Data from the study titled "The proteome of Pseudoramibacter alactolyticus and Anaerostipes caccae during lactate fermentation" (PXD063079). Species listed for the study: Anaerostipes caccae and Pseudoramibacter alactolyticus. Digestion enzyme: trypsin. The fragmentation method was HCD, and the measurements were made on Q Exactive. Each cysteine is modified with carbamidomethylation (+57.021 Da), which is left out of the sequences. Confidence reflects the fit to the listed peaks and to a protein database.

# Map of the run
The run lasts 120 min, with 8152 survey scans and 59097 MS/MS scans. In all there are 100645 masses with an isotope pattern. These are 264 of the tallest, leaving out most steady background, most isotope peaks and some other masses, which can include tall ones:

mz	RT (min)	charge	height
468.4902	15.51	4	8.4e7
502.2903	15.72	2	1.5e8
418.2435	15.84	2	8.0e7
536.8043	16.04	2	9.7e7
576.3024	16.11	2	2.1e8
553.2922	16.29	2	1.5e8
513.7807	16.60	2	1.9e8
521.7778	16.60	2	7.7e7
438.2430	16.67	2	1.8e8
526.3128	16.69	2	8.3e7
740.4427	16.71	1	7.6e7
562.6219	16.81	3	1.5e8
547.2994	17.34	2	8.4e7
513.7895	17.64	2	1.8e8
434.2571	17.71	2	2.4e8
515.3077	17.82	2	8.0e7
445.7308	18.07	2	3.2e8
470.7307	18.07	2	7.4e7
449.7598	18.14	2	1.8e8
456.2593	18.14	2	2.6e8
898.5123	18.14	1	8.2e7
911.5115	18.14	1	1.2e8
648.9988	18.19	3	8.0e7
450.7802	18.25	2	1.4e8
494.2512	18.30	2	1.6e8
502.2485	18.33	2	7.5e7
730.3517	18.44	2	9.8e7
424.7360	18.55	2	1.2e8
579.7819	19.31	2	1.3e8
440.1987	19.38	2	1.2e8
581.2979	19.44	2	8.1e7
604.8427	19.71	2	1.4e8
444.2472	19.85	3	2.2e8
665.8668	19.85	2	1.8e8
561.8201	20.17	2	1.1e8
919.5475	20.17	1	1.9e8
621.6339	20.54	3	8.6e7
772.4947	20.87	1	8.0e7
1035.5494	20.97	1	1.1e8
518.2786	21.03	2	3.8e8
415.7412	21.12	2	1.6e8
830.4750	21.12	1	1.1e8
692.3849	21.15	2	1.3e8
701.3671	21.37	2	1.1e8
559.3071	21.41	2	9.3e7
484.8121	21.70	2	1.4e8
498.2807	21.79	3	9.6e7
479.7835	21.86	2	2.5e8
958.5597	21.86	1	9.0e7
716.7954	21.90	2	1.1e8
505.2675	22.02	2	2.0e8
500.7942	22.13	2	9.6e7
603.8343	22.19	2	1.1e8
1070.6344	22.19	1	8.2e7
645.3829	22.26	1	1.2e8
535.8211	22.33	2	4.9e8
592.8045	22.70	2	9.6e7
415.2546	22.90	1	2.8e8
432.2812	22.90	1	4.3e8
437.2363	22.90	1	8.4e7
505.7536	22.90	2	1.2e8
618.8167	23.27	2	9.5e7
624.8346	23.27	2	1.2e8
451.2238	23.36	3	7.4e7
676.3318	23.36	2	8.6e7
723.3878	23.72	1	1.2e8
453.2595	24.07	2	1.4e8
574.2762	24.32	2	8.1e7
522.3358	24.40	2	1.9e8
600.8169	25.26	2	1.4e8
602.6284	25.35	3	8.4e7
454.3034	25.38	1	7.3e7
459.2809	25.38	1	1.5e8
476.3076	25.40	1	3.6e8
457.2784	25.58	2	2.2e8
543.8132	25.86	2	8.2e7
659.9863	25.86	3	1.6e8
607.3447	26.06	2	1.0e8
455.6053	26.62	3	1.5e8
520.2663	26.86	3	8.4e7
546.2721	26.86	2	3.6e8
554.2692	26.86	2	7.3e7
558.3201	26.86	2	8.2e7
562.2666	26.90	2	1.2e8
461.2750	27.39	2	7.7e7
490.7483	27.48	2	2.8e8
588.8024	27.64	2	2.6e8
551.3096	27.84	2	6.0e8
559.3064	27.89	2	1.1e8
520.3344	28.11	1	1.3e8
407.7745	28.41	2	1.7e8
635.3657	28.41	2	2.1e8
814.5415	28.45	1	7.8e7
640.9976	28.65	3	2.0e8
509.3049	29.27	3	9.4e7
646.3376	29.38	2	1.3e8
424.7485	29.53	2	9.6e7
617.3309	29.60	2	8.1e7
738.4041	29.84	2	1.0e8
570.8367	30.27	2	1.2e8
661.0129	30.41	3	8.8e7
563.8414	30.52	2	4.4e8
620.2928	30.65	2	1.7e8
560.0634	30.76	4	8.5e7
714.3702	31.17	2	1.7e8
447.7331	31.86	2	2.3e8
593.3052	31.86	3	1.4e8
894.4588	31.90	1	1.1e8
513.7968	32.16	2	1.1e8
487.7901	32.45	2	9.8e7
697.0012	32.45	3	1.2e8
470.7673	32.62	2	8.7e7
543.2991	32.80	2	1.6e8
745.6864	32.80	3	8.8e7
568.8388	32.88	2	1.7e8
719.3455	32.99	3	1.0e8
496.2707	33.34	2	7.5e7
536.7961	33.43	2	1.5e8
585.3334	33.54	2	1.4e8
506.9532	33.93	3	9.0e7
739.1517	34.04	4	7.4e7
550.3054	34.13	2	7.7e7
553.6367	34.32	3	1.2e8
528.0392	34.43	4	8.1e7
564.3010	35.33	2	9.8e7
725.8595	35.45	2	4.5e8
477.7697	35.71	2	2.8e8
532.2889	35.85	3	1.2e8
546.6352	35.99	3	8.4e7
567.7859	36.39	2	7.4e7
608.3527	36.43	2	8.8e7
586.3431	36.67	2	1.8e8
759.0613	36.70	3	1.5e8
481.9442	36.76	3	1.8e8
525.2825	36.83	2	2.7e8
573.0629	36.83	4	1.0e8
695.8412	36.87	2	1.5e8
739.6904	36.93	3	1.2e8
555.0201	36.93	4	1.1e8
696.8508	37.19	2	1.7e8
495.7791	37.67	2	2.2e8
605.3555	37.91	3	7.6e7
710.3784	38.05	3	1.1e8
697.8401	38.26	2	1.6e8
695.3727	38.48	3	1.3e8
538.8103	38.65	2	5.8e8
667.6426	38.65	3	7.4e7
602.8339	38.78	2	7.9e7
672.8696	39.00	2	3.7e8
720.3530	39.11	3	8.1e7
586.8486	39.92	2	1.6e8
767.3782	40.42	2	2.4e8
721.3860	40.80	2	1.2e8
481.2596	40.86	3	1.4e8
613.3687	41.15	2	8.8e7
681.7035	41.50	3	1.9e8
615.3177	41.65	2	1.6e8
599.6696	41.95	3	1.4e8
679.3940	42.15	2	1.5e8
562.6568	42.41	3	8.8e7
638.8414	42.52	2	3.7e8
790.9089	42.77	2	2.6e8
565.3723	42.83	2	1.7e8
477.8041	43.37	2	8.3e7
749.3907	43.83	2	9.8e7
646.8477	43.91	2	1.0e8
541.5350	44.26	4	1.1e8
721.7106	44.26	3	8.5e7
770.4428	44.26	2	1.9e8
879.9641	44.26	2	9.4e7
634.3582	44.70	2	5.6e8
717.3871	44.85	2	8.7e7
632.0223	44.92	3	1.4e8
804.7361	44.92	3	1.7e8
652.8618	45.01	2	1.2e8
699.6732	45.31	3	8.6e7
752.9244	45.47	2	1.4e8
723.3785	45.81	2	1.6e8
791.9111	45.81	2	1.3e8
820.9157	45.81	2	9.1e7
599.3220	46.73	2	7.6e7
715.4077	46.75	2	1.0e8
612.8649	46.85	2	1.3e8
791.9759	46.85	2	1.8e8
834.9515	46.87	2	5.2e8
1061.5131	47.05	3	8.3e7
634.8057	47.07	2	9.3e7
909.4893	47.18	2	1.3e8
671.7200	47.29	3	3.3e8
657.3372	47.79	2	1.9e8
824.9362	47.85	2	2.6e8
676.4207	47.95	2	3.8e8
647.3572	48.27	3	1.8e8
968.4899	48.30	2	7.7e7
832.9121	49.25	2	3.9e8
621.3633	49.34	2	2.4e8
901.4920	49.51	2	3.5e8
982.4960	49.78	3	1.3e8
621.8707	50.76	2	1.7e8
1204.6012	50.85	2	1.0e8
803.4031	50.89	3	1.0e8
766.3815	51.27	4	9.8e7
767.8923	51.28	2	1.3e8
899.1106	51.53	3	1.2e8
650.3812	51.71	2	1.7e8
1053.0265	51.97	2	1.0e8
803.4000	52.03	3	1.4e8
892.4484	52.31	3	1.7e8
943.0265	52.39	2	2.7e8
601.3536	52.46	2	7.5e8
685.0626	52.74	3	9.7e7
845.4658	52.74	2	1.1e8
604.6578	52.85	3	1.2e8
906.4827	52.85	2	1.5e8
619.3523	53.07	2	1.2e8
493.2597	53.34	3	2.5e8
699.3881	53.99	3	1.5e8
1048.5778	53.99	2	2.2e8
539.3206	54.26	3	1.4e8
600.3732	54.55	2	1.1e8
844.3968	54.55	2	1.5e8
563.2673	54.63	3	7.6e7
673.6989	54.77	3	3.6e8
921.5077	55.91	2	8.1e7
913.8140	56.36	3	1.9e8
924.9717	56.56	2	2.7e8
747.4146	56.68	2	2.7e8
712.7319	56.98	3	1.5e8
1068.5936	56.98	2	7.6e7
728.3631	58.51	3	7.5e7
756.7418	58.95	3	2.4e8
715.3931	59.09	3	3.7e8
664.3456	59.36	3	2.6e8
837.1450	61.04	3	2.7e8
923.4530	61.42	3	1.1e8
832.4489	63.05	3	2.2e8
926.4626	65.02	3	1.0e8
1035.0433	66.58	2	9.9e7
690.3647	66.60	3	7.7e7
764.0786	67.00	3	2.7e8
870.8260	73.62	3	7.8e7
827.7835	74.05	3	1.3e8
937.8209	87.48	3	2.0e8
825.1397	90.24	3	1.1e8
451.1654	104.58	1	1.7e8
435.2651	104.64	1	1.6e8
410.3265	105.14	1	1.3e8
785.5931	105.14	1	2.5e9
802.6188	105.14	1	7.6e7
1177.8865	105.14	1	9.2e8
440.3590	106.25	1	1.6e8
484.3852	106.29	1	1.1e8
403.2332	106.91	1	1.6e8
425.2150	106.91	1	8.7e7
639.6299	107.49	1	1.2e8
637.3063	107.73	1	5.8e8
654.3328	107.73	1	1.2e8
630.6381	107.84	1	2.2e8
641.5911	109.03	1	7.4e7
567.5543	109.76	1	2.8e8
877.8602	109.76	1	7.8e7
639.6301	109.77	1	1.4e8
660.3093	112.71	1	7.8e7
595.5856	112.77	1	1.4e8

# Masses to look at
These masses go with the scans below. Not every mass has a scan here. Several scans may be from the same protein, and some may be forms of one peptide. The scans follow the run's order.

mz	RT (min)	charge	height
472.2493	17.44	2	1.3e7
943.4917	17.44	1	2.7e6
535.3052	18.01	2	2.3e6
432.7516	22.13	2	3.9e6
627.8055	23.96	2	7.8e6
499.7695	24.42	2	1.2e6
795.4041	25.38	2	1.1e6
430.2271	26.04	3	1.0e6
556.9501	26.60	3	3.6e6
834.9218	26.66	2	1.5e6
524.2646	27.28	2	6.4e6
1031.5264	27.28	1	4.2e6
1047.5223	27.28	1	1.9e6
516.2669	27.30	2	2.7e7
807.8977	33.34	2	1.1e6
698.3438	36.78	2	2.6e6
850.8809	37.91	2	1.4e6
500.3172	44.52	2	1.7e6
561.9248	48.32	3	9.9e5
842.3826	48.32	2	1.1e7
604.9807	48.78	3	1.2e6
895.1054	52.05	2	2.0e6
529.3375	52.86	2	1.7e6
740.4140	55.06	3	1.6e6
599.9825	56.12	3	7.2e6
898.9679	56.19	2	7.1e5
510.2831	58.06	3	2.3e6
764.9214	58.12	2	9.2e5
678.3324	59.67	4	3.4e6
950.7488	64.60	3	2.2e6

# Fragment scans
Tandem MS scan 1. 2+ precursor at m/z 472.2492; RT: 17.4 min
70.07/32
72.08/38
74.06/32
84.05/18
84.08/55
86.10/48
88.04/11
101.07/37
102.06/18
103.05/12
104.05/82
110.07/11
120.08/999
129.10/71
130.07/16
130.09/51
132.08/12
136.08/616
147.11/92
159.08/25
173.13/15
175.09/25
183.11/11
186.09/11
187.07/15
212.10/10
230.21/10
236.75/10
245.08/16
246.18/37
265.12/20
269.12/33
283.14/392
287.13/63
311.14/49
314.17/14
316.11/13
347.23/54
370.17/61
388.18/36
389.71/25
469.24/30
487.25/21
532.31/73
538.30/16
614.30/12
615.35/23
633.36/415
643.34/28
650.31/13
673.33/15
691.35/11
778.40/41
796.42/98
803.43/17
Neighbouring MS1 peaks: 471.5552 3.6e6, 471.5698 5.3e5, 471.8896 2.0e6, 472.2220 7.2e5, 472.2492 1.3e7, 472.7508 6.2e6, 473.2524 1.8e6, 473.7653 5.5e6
Annotation: 147.11 = y(1) | 246.18 = y(2) | 347.23 = y(3) | 532.31 = y(5) | 633.36 = y(6) | 796.42 = y(7) | 311.14 = b(2) | 129.10 = y(1)-H2O | 130.09 = y(1)-NH3 | 615.35 = y(6)-H2O | 778.40 = y(7)-H2O | 389.71 = y(7)-H2O^2 | 283.14 = a(2) | 159.08 = int TG | 186.09 = int GQ | 265.12 = int YT | 269.12 = int TGQ-H2O | 287.13 = int TGQ | 388.18 = int TGQT | 72.08 = V immonium | 74.06 = T immonium | 84.05 = Q-NH3 immonium | 84.08 = K-NH3 immonium | 101.07 = Q immonium | 120.08 = F immonium | 136.08 = Y immonium
Leading candidate: FYTGQTVK
Confidence: 99%

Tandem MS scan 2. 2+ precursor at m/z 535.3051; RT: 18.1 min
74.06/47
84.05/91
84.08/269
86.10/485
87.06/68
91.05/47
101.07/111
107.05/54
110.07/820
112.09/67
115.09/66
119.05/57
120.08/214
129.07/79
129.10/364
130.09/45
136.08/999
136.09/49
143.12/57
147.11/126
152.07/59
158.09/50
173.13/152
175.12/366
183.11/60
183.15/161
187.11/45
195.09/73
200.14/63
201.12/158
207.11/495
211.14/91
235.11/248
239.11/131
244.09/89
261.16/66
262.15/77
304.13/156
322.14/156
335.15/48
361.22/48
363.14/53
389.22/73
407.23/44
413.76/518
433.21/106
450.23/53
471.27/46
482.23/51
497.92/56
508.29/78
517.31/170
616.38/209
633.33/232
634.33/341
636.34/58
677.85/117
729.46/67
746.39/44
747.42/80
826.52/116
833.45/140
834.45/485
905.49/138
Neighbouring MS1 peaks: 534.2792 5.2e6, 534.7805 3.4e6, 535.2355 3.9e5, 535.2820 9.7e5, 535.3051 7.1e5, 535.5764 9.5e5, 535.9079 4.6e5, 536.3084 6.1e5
Annotation: 175.12 = y(1) | 389.22 = y(3) | 517.31 = y(4) | 616.38 = y(5) | 729.46 = y(6) | 826.52 = y(7) | 413.76 = y(7)^2 | 129.07 = b(2) | 244.09 = b(3) | 158.09 = y(1)-NH3 | 101.07 = a(2) | 84.08 = K-NH3 immonium | 86.10 = L/I immonium | 112.09 = R-NH3 immonium
Leading candidate: AGDPLVKVDR
Confidence: 99%
Probably co-isolated: YASLVTSGNR/2 at m/z 534.28, with 235.11 = b(2) | 322.14 = b(3) | 433.21 = y(4) | 633.33 = y(6) | 833.45 = y(8)

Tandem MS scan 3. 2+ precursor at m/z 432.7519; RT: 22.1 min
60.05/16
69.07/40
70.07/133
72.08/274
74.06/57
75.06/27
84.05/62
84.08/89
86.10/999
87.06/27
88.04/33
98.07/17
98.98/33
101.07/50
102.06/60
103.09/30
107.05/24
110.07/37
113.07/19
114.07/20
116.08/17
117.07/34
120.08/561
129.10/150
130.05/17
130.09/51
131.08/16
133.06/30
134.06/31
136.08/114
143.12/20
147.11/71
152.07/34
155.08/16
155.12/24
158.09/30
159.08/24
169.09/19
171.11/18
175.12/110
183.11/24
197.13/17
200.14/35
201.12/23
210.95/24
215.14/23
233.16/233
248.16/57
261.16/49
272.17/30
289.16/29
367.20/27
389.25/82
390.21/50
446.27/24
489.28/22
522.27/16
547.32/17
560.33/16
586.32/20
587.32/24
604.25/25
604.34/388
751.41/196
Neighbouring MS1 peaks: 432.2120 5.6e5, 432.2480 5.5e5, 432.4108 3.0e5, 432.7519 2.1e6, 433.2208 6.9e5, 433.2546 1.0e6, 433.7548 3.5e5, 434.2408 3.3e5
Annotation: 175.12 = y(1) | 389.25 = y(3) | 446.27 = y(4) | 547.32 = y(5) | 604.34 = y(6) | 751.41 = y(7) | 261.16 = b(2) | 158.09 = y(1)-NH3 | 586.32 = y(6)-H2O | 587.32 = y(6)-NH3 | 367.20 = y(7)-H2O^2 | 233.16 = a(2) | 131.08 = int GT-CO | 159.08 = int GT | 197.13 = int TI-H2O | 215.14 = int TI | 74.06 = T immonium | 86.10 = L/I immonium | 120.08 = F immonium
Leading candidate: IFGTGTIR
Confidence: 99%

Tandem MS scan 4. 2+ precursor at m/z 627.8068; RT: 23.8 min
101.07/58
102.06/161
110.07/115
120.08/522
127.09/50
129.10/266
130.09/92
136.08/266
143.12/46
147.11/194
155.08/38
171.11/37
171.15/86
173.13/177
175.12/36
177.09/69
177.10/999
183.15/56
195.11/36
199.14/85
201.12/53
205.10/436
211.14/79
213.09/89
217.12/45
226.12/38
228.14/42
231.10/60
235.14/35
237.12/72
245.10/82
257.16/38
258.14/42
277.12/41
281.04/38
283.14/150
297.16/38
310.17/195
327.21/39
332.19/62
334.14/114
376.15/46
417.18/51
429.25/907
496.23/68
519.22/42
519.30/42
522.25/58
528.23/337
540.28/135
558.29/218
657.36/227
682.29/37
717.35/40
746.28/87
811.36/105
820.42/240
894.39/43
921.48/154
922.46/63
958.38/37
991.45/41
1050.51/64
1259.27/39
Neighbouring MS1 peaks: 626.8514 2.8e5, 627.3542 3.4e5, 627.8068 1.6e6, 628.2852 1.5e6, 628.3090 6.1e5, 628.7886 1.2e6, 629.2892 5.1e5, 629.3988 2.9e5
Annotation: 147.11 = y(1) | 332.19 = y(3) | 429.25 = y(4) | 558.29 = y(5) | 657.36 = y(6) | 820.42 = y(7) | 1050.51 = y(9) | 205.10 = b(2) | 334.14 = b(3) | 129.10 = y(1)-H2O | 130.09 = y(1)-NH3 | 257.16 = y(2)-H2O | 258.14 = y(2)-NH3 | 540.28 = y(5)-H2O | 417.18 = b(4)-H2O | 177.10 = a(2) | 127.09 = int PG-CO | 155.08 = int PG | 213.09 = int ET-H2O | 231.10 = int ET | 277.12 = int FE | 283.14 = int PGQ | 101.07 = Q immonium | 102.06 = E immonium | 120.08 = F immonium | 136.08 = Y immonium
Leading candidate: GFETYVEPGQK
Confidence: 99%

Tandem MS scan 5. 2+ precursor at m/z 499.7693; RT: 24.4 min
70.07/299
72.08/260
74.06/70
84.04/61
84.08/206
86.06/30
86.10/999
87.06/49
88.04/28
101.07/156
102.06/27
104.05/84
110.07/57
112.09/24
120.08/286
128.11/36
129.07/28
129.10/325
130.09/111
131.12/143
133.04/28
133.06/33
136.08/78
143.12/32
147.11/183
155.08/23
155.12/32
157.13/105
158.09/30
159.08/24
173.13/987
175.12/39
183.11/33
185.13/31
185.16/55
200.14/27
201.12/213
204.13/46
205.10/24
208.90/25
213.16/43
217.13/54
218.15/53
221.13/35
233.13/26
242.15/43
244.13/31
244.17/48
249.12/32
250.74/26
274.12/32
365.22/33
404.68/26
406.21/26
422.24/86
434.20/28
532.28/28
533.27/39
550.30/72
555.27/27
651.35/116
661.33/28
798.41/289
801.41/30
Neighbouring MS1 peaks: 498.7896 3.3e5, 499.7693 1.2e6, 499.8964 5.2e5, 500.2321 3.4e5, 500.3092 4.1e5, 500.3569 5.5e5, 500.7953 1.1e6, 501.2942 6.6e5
Annotation: 147.11 = y(1) | 218.15 = y(2) | 365.22 = y(3) | 422.24 = y(4) | 550.30 = y(5) | 651.35 = y(6) | 798.41 = y(7) | 201.12 = b(2) | 129.10 = y(1)-H2O | 130.09 = y(1)-NH3 | 200.14 = y(2)-H2O | 533.27 = y(5)-NH3 | 183.11 = b(2)-H2O | 74.06 = a(1) | 173.13 = a(2) | 205.10 = int GF | 221.13 = int FT-CO | 249.12 = int FT | 434.20 = int FTQG | 72.08 = V immonium | 84.04 = Q-NH3 immonium | 84.08 = K-NH3 immonium | 101.07 = Q immonium | 120.08 = F immonium
Leading candidate: TVFTQGFAK
Confidence: 99%

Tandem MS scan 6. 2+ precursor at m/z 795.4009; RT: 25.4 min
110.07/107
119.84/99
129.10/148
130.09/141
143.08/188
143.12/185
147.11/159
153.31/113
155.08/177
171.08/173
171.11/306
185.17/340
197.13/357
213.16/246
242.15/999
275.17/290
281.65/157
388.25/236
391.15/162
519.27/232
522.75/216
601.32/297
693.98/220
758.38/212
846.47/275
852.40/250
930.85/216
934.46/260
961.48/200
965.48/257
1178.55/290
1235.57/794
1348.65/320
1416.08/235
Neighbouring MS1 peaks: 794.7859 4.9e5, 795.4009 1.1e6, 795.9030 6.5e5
Annotation: 147.11 = y(1) | 275.17 = y(3) | 388.25 = y(4) | 846.47 = y(9) | 961.48 = y(10) | 1178.55 = y(12) | 1235.57 = y(13) | 1348.65 = y(14) | 143.08 = b(2) | 242.15 = b(3) | 129.10 = y(1)-H2O | 130.09 = y(1)-NH3 | 143.12 = int AV-CO | 171.11 = int AV | 185.17 = int VI-CO | 213.16 = int VI
Leading candidate: AAVIGGCDGTSNVLAGK
Confidence: 99%

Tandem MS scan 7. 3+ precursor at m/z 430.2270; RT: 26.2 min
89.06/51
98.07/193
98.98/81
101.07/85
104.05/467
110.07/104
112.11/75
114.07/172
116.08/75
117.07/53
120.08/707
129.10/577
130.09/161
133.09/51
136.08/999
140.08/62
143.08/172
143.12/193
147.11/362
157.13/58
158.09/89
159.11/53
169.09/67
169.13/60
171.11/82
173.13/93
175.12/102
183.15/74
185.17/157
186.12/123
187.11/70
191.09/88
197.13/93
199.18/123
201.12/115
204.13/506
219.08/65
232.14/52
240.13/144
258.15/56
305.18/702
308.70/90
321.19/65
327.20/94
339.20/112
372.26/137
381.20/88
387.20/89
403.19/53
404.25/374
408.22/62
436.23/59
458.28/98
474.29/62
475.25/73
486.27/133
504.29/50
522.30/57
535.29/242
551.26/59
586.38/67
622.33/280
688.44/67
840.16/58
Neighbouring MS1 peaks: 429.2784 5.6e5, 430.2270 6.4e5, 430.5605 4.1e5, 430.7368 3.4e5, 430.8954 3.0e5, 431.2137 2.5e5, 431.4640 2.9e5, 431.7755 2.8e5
Annotation: 147.11 = y(1) | 204.13 = y(2) | 305.18 = y(3) | 404.25 = y(4) | 535.29 = y(5) | 622.33 = y(6) | 258.15 = b(2) | 504.29 = b(4) | 129.10 = y(1)-H2O | 130.09 = y(1)-NH3 | 186.12 = y(2)-H2O | 187.11 = y(2)-NH3 | 240.13 = b(2)-H2O | 339.20 = b(3)-H2O | 486.27 = b(4)-H2O | 173.13 = int VT-CO | 191.09 = int SM-CO | 201.12 = int VT | 219.08 = int SM | 104.05 = M immonium | 120.08 = F immonium | 136.08 = Y immonium
Leading candidate: EKVFYSMVTGK
Confidence: 99%

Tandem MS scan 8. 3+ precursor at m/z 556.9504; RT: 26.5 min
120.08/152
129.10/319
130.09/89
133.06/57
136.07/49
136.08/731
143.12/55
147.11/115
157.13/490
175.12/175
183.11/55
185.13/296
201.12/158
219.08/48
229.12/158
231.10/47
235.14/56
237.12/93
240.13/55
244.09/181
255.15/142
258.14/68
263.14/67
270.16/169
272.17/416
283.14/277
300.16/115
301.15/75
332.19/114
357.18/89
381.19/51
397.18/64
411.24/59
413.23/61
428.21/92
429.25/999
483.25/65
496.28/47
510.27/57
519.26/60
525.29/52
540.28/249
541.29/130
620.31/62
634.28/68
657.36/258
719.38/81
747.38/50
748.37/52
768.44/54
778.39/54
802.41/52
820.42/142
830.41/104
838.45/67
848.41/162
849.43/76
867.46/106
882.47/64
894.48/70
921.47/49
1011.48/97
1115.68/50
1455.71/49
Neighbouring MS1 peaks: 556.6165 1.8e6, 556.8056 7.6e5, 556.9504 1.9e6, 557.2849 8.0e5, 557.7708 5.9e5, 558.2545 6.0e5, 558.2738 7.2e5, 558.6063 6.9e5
Annotation: 147.11 = y(1) | 332.19 = y(3) | 429.25 = y(4) | 657.36 = y(6) | 820.42 = y(7) | 921.47 = y(8) | 229.12 = b(2) | 747.38 = b(7) | 848.41 = b(8) | 1011.48 = b(9) | 620.31 = b(11)^2 | 129.10 = y(1)-H2O | 130.09 = y(1)-NH3 | 411.24 = y(4)-H2O | 540.28 = y(5)-H2O | 802.41 = y(7)-H2O | 301.15 = b(6)-NH3^2 | 830.41 = b(8)-H2O | 201.12 = a(2) | 258.14 = a(3) | 719.38 = a(7) | 231.10 = int ET | 235.14 = int YV-CO | 263.14 = int YV | 283.14 = int PGQ | 120.08 = F immonium | 136.08 = Y immonium
Leading candidate: LDGKGFETYVEPGQK via the M+1 peak
Confidence: 99%

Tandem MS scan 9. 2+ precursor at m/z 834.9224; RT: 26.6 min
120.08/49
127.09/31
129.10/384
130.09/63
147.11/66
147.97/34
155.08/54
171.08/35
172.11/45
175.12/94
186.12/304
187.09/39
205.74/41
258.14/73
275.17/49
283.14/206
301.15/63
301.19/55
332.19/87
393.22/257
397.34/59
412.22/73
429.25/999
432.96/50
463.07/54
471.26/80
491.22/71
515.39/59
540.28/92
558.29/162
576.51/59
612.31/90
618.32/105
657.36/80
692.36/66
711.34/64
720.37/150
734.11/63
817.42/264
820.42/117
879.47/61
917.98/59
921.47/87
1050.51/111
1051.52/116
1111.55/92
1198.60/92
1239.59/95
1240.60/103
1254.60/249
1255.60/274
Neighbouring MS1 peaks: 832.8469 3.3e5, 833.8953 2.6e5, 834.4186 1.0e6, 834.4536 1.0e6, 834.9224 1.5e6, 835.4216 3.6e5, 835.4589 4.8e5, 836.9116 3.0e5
Annotation: 147.11 = y(1) | 275.17 = y(2) | 332.19 = y(3) | 429.25 = y(4) | 558.29 = y(5) | 657.36 = y(6) | 820.42 = y(7) | 921.47 = y(8) | 1050.51 = y(9) | 1254.60 = y(11) | 720.37 = y(13)^2 | 471.26 = b(5) | 618.32 = b(6) | 1239.59 = b(11) | 129.10 = y(1)-H2O | 130.09 = y(1)-NH3 | 412.22 = y(4)-NH3 | 540.28 = y(5)-H2O | 258.14 = a(3) | 127.09 = int PG-CO | 155.08 = int PG | 186.12 = int GK | 283.14 = int PGQ | 301.15 = int DGK | 120.08 = F immonium | 1051.52 = y(9) 13C
Leading candidate: LDGKGFETYVEPGQK via the M+1 peak
Confidence: 99%

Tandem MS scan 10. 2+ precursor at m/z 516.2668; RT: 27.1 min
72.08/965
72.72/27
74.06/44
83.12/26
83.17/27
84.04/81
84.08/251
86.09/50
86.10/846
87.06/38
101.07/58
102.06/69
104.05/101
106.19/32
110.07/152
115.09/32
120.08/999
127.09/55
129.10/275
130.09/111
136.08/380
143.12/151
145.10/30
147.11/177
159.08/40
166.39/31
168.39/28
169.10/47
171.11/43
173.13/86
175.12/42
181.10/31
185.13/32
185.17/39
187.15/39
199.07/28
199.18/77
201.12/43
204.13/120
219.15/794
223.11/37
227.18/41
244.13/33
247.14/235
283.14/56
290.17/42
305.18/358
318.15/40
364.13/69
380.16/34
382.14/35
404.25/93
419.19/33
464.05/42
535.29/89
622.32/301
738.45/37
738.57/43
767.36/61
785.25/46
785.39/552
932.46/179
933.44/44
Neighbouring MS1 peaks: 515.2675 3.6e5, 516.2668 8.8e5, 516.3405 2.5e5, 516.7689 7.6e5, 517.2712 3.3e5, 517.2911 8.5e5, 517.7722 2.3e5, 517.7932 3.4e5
Compared with scan 7, this peptide measures about 257.14 Da lighter. Shared peaks include that scan's y(1), y(2), y(3), y(4), y(5) and y(6). Shifted by that mass: that scan's b(4) to 247.14 (b(2) here).
Annotation: 147.11 = y(1) | 204.13 = y(2) | 305.18 = y(3) | 404.25 = y(4) | 535.29 = y(5) | 622.32 = y(6) | 785.39 = y(7) | 932.46 = y(8) | 247.14 = b(2) | 129.10 = y(1)-H2O | 130.09 = y(1)-NH3 | 219.15 = a(2) | 159.08 = int TG | 173.13 = int VT-CO | 201.12 = int VT | 318.15 = int SMV | 364.13 = int YSM-H2O | 382.14 = int YSM | 419.19 = int SMVT | 72.08 = V immonium | 74.06 = T immonium | 84.08 = K-NH3 immonium | 104.05 = M immonium | 120.08 = F immonium | 136.08 = Y immonium
Leading candidate: VFYSMVTGK
Confidence: 99%

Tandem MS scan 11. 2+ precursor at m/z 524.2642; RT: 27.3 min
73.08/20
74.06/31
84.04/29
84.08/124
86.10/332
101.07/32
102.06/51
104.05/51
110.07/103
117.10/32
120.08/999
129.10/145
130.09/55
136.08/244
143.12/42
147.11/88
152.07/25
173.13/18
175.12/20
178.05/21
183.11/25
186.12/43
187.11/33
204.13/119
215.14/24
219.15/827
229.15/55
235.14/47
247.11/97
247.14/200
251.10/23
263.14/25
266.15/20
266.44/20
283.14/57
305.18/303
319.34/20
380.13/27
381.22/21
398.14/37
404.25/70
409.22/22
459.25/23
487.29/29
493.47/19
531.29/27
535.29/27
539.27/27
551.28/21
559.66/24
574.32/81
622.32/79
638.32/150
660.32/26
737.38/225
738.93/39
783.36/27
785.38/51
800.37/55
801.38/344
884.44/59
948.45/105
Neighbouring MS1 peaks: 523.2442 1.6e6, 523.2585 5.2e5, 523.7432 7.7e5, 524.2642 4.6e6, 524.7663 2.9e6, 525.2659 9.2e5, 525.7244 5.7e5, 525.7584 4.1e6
Relative to scan 10, this peptide measures about 15.99 Da heavier. Shared peaks include that scan's b(2), y(1), y(2), y(3) and y(4). Moved by the same mass: that scan's y(5) to 551.28, y(6) to 638.32, y(7) to 801.38, y(8) to 948.45.
Annotation: 147.11 = y(1) | 204.13 = y(2) | 305.18 = y(3) | 404.25 = y(4) | 551.28 = y(5) | 638.32 = y(6) | 801.38 = y(7) | 948.45 = y(8) | 247.14 = b(2) | 129.10 = y(1)-H2O | 130.09 = y(1)-NH3 | 186.12 = y(2)-H2O | 187.11 = y(2)-NH3 | 487.29 = y(5)-CH4SO | 574.32 = y(6)-CH4SO | 737.38 = y(7)-CH4SO | 219.15 = a(2) | 247.11 = int M(ox)V | 251.10 = int YS | 398.14 = int YSM(ox) | 74.06 = T immonium | 84.08 = K-NH3 immonium | 104.05 = M immonium | 120.08 = F immonium | 136.08 = Y immonium
Leading candidate: VFYSM(ox)VTGK
Confidence: 99%

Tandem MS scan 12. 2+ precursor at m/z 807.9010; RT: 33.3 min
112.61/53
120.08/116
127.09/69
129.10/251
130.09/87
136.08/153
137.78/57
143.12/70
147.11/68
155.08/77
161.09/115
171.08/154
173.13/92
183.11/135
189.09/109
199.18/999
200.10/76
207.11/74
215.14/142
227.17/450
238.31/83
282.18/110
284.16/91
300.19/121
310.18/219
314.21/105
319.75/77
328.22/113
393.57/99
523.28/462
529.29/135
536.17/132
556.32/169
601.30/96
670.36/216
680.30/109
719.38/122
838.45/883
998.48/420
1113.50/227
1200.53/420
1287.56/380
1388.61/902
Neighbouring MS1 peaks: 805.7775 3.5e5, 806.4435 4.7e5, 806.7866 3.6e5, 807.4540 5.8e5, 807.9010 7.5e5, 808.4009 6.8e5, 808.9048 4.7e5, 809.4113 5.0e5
Annotation: 147.11 = y(1) | 310.18 = y(2) | 523.28 = y(5) | 838.45 = y(8) | 998.48 = y(9) | 1113.50 = y(10) | 1200.53 = y(11) | 1287.56 = y(12) | 1388.61 = y(13) | 227.17 = b(2) | 328.22 = b(3) | 129.10 = y(1)-H2O | 130.09 = y(1)-NH3 | 199.18 = a(2) | 161.09 = int TS-CO | 171.08 = int TS-H2O | 189.09 = int TS | 215.14 = int IT | 120.08 = F immonium | 136.08 = Y immonium
Leading candidate: LITSSDCPAFGGVYK
Confidence: 99%

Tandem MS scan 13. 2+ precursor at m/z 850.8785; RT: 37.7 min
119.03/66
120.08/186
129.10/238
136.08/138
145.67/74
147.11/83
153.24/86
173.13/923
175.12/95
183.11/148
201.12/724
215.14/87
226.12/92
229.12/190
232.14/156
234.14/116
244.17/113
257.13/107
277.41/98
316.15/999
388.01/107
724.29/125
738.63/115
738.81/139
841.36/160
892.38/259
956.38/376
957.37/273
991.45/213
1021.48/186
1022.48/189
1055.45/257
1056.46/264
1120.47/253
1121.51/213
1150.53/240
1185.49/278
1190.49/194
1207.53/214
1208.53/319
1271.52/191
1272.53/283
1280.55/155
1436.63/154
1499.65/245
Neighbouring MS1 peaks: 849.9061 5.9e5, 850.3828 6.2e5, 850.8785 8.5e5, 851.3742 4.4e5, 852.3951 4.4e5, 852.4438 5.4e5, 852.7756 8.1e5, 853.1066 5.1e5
Annotation: 175.12 = y(1) | 232.14 = y(2) | 841.36 = y(7) | 956.38 = y(8) | 1055.45 = y(9) | 1271.52 = y(11) | 1499.65 = y(13) | 201.12 = b(2) | 316.15 = b(3) | 892.38 = y(8)-CH4SO | 991.45 = y(9)-CH4SO | 183.11 = b(2)-H2O | 173.13 = a(2) | 229.12 = int ID | 120.08 = F immonium | 1056.46 = y(9) 13C | 1272.53 = y(11) 13C
Leading candidate: SIDLSEVDDEM(ox)FAGR via the M+1 peak
Confidence: 99%

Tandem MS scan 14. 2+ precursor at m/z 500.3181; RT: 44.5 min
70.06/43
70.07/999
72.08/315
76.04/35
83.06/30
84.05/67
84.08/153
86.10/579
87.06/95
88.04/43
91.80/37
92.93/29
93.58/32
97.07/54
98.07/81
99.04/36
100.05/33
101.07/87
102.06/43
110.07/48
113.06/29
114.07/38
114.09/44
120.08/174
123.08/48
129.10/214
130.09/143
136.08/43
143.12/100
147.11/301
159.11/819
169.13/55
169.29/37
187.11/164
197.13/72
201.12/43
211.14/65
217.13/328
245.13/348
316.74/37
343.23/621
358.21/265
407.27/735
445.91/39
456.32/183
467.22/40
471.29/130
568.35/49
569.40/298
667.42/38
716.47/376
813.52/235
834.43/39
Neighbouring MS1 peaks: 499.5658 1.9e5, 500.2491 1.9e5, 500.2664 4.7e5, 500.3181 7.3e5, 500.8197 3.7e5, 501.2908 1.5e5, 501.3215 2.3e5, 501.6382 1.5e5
Annotation: 147.11 = y(1) | 343.23 = y(3) | 456.32 = y(4) | 569.40 = y(5) | 716.47 = y(6) | 813.52 = y(7) | 407.27 = y(7)^2 | 187.11 = b(2) | 129.10 = y(1)-H2O | 130.09 = y(1)-NH3 | 159.11 = a(2) | 169.13 = int VP-CO | 197.13 = int VP | 211.14 = int LP | 217.13 = int PF-CO | 245.13 = int PF | 358.21 = int PFI | 471.29 = int PFIL | 568.35 = int PFILP | 667.42 = int PFILPV | 70.07 = P immonium | 72.08 = V immonium | 84.08 = K-NH3 immonium | 86.10 = L/I immonium | 120.08 = F immonium
Leading candidate: SVPFILPVK
Confidence: 99%

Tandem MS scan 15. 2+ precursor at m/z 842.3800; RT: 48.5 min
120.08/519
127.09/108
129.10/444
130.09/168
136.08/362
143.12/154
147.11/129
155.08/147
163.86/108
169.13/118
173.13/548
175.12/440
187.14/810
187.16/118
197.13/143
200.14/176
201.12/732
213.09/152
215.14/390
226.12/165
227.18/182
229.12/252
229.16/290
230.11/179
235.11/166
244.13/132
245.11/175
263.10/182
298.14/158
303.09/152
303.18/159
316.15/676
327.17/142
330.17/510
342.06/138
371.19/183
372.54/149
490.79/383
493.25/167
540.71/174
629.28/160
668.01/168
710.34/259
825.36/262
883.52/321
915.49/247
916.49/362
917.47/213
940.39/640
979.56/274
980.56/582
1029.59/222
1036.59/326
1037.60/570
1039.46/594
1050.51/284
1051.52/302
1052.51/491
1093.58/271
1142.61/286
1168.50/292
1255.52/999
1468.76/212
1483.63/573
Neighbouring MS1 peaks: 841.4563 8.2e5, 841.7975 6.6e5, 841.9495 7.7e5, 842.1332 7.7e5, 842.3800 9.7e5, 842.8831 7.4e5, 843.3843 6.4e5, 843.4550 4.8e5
Annotation: 175.12 = y(1) | 303.18 = y(3) | 710.34 = y(6) | 825.36 = y(7) | 940.39 = y(8) | 1039.46 = y(9) | 1168.50 = y(10) | 1255.52 = y(11) | 1483.63 = y(13) | 201.12 = b(2) | 316.15 = b(3) | 298.14 = b(3)-H2O | 173.13 = a(2) | 330.17 = int LSE | 120.08 = F immonium
Leading candidate: SIDLSEVDDEMFAGR
Confidence: 99%

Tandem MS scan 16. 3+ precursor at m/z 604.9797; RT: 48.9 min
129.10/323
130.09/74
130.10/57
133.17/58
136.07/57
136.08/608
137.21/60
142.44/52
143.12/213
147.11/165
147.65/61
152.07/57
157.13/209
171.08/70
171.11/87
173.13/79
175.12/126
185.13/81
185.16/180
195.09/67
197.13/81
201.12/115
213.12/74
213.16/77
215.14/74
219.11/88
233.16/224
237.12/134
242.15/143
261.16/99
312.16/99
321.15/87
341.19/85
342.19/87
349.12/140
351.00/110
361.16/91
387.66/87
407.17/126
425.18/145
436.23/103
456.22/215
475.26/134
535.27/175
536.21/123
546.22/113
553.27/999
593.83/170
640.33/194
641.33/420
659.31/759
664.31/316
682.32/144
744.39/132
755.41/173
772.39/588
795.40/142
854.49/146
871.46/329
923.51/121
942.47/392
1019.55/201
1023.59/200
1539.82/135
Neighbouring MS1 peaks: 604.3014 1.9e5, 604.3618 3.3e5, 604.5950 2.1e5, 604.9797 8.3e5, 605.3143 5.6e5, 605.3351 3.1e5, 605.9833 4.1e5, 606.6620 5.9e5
Annotation: 147.11 = y(1) | 341.19 = y(3) | 456.22 = y(4) | 553.27 = y(5) | 682.32 = y(6) | 795.40 = y(7) | 942.47 = y(8) | 744.39 = y(13)^2 | 659.31 = b(6) | 772.39 = b(7) | 871.46 = b(8) | 129.10 = y(1)-H2O | 130.09 = y(1)-NH3 | 664.31 = y(6)-H2O | 312.16 = int PDV | 546.22 = int PDVSM(ox) | 130.10 = y(1)-H2O 13C
Leading candidate: IPDVSM(ox)LVFIEPN(deam)GHK
Confidence: 98%

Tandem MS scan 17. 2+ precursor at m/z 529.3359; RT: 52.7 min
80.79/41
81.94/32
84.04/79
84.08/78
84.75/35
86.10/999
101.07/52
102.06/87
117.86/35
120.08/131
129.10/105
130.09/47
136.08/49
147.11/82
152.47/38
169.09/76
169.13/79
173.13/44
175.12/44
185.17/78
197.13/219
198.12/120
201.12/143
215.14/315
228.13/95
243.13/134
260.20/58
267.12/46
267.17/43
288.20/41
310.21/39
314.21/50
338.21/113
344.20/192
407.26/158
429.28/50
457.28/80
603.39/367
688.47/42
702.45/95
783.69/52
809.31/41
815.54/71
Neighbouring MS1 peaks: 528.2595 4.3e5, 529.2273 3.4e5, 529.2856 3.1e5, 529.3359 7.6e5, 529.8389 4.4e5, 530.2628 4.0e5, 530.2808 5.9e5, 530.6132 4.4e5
Annotation: 147.11 = y(1) | 260.20 = y(2) | 407.26 = y(3) | 603.39 = y(5) | 702.45 = y(6) | 815.54 = y(7) | 243.13 = b(2) | 129.10 = y(1)-H2O | 130.09 = y(1)-NH3 | 338.21 = b(3)-H2O | 102.06 = a(1) | 215.14 = a(2) | 169.13 = int VP-CO | 197.13 = int VP | 310.21 = int LVP | 344.20 = int PVF | 457.28 = int PVFL | 84.04 = E-H2O immonium | 84.08 = K-NH3 immonium | 86.10 = L/I immonium | 120.08 = F immonium
Leading candidate: ELLVPVFLK
Confidence: 99%

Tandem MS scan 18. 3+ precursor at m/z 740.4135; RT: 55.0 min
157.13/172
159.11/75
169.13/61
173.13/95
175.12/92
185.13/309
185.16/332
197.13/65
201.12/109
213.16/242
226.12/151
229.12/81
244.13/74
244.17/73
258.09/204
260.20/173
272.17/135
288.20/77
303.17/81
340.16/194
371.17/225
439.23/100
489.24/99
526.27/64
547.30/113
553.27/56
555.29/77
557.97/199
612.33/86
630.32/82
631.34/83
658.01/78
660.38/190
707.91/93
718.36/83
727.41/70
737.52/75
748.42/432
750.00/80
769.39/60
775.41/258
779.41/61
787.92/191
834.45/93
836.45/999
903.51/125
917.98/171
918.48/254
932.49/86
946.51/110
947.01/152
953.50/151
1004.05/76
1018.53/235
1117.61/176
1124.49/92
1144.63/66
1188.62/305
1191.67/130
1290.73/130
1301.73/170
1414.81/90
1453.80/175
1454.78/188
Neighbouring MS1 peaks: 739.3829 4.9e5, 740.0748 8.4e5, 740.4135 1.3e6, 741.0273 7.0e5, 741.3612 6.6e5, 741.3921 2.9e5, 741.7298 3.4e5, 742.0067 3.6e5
Annotation: 260.20 = y(2) | 748.42 = y(6) | 1191.67 = y(10) | 1290.73 = y(11) | 1453.80 = y(12) | 727.41 = y(12)^2 | 946.51 = y(16)^2 | 631.34 = y(16)^3 | 213.16 = b(2) | 185.16 = a(2) | 340.16 = int NPQ | 439.23 = int VNPQ | 489.24 = int PLYD | 947.01 = y(16)^2 13C
Leading candidate: LVNPQNVYVDLSKPLYDLK via the M+1 peak
Confidence: 85%
Other contenders: none of these [15%]

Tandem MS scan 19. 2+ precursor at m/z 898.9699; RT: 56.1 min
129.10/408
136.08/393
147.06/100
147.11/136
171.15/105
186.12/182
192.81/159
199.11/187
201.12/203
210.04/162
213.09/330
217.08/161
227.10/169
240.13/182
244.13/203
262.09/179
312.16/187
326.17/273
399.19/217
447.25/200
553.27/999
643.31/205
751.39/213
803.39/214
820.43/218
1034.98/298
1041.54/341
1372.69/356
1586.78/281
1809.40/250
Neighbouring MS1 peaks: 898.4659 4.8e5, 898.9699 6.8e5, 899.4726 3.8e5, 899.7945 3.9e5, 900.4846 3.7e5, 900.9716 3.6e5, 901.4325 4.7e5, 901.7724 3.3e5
Against scan 16, the neutral mass is about 15.99 Da lighter. Recurring here: scan 16's y(1) and y(5). Shifted by that mass: that scan's b(6) to 643.31.
Annotation: 147.11 = y(1) | 553.27 = y(5) | 1041.54 = y(9) | 1372.69 = y(12) | 1586.78 = y(14) | 326.17 = b(3) | 643.31 = b(6) | 129.10 = y(1)-H2O | 312.16 = int PDV | 399.19 = int PDVS
Leading candidate: IPDVSMLVFIEPN(deam)GHK
Confidence: 80%
Other contenders: none of these [20%]

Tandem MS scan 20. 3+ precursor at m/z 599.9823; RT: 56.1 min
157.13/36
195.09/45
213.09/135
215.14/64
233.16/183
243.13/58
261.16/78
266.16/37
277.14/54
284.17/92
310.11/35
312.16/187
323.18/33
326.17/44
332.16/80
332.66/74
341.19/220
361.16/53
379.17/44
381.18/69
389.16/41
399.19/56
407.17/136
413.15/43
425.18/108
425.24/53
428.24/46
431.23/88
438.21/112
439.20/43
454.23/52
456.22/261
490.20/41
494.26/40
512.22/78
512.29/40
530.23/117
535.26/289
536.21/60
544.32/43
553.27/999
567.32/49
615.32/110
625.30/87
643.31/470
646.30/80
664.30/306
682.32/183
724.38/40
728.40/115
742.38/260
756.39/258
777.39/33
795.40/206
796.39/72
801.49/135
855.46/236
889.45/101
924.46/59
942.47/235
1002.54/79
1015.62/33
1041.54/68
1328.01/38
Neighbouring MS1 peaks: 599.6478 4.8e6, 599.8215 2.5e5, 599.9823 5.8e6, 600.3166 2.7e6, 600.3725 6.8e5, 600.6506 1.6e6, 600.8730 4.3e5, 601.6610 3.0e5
Annotation: 284.17 = y(2) | 341.19 = y(3) | 456.22 = y(4) | 553.27 = y(5) | 277.14 = y(5)^2 | 682.32 = y(6) | 795.40 = y(7) | 942.47 = y(8) | 1041.54 = y(9) | 326.17 = b(3) | 425.24 = b(4) | 643.31 = b(6) | 756.39 = b(7) | 855.46 = b(8) | 1002.54 = b(9) | 266.16 = y(2)-H2O | 323.18 = y(3)-H2O | 438.21 = y(4)-H2O | 664.30 = y(6)-H2O | 332.66 = y(6)-H2O^2 | 777.39 = y(7)-H2O | 924.46 = y(8)-H2O | 494.26 = b(5)-H2O | 625.30 = b(6)-H2O | 615.32 = a(6) | 728.40 = a(7) | 195.09 = int GH | 213.09 = int PD | 215.14 = int IE-CO | 233.16 = int FI-CO | 243.13 = int IE | 261.16 = int FI | 310.11 = int N(deam)GH | 312.16 = int PDV | 332.16 = int SML | 399.19 = int PDVS | 407.17 = int PN(deam)GH | 431.23 = int VSML | 530.23 = int PDVSM
Leading candidate: IPDVSMLVFIEPN(deam)GHK via the M+1 peak
Confidence: 90%

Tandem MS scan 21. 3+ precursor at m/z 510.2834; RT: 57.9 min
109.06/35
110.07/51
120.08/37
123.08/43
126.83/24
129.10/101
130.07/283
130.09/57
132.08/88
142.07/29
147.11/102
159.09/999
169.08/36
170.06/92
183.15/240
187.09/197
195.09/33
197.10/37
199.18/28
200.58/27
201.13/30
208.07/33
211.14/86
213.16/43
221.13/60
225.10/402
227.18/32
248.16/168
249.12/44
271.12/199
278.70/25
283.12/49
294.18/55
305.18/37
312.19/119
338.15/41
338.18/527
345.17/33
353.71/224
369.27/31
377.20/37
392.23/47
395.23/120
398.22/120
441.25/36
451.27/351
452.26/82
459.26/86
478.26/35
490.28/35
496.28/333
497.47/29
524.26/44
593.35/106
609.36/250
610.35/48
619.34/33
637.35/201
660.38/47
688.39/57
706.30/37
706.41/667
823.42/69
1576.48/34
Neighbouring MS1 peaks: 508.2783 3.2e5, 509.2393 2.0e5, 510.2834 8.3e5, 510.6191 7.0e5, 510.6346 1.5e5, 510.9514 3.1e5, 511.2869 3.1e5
Annotation: 147.11 = y(1) | 248.16 = y(2) | 395.23 = y(3) | 496.28 = y(4) | 609.36 = y(5) | 305.18 = y(5)^2 | 706.41 = y(6) | 353.71 = y(6)^2 | 225.10 = b(2) | 338.18 = b(3) | 451.27 = b(4) | 637.35 = b(5) | 823.42 = b(6) | 129.10 = y(1)-H2O | 130.09 = y(1)-NH3 | 478.26 = y(4)-H2O | 197.10 = a(2) | 183.15 = int PI-CO | 199.18 = int LL-CO | 211.14 = int PI | 221.13 = int TF-CO | 227.18 = int LL | 249.12 = int TF | 294.18 = int PIT-H2O | 312.19 = int PIT | 459.26 = int PITF | 110.07 = H immonium | 120.08 = F immonium | 159.09 = W immonium
Leading candidate: SHLLWWPITFTK
Confidence: 99%

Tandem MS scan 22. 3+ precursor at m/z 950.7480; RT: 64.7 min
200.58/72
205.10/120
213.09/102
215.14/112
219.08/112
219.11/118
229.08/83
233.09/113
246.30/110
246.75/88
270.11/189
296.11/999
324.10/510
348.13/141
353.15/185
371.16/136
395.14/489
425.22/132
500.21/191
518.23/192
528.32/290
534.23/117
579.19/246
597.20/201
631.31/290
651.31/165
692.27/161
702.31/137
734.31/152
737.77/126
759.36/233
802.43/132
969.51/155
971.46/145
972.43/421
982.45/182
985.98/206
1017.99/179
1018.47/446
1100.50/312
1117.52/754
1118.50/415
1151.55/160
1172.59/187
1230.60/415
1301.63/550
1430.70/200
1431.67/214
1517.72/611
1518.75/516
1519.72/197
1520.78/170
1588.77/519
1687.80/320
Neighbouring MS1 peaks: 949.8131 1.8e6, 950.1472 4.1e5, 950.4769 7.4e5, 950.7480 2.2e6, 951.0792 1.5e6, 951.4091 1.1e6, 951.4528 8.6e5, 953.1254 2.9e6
Annotation: no ion series assigned
Leading candidate: no peptide assigned

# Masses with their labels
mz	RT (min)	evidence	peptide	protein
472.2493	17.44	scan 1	FYTGQTVK	ptbA
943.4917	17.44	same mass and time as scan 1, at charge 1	FYTGQTVK	ptbA
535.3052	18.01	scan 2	AGDPLVKVDR	ptbA
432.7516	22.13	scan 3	IFGTGTIR	YdbS-like PH domain-containing protein (B0MDQ8)
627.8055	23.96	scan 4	GFETYVEPGQK	ptbA
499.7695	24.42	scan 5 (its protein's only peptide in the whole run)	TVFTQGFAK	tRNA threonylcarbamoyladenosine biosynthesis protein TsaE (B0MH34) (rests on one peptide)
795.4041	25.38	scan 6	AAVIGGCDGTSNVLAGK	pncB
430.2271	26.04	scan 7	EKVFYSMVTGK	ptbA
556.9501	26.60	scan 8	LDGKGFETYVEPGQK via the M+1 peak	ptbA
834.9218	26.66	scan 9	LDGKGFETYVEPGQK via the M+1 peak	ptbA
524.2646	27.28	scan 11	VFYSM(ox)VTGK	ptbA
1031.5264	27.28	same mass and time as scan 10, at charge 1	VFYSMVTGK	ptbA
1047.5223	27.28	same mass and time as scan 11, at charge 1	VFYSM(ox)VTGK	ptbA
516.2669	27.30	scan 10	VFYSMVTGK	ptbA
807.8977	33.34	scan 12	LITSSDCPAFGGVYK	pncB
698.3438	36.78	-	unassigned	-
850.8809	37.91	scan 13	SIDLSEVDDEM(ox)FAGR via the M+1 peak	ptbA
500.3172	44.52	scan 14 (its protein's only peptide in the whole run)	SVPFILPVK	nadE (rests on one peptide)
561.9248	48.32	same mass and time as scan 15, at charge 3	SIDLSEVDDEMFAGR	ptbA
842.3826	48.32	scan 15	SIDLSEVDDEMFAGR	ptbA
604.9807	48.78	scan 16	IPDVSM(ox)LVFIEPN(deam)GHK	ptbA
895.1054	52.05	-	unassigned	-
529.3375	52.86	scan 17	ELLVPVFLK	pncB
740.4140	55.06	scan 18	LVNPQNVYVDLSKPLYDLK via the M+1 peak	pncB
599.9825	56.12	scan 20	IPDVSMLVFIEPN(deam)GHK via the M+1 peak	ptbA
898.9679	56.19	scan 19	IPDVSMLVFIEPN(deam)GHK (uncertain)	ptbA, if the peptide is right
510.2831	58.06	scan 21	SHLLWWPITFTK	YdbS-like PH domain-containing protein (B0MDQ8)
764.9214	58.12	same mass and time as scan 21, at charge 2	SHLLWWPITFTK	YdbS-like PH domain-containing protein (B0MDQ8)
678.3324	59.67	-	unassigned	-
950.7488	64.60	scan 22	unassigned	-

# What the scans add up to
- Scans 1, 2, 4, 7, 8, 9, 10, 11, 13, 15, 16 and 20: 8 peptides of PTS system, glucose subfamily, IIA component (ptbA, B0MHY1, Anaerostipes caccae). These scans cover residues 12-37, 91-105, 108-117, 125-140 and 144-151 of its 161 residues. Scan 19 may belong here too.
- Scans 3 and 21: 2 peptides of YdbS-like PH domain-containing protein (ANACAC_01701, B0MDQ8, Anaerostipes caccae). These scans cover residues 13-24 and 64-71 of its 131 residues.
- Scans 6, 12, 17 and 18: 4 peptides of Nicotinate phosphoribosyltransferase (pncB, B0MI09, Anaerostipes caccae). These scans cover residues 172-188, 318-332, 417-425 and 456-474 of its 482 residues.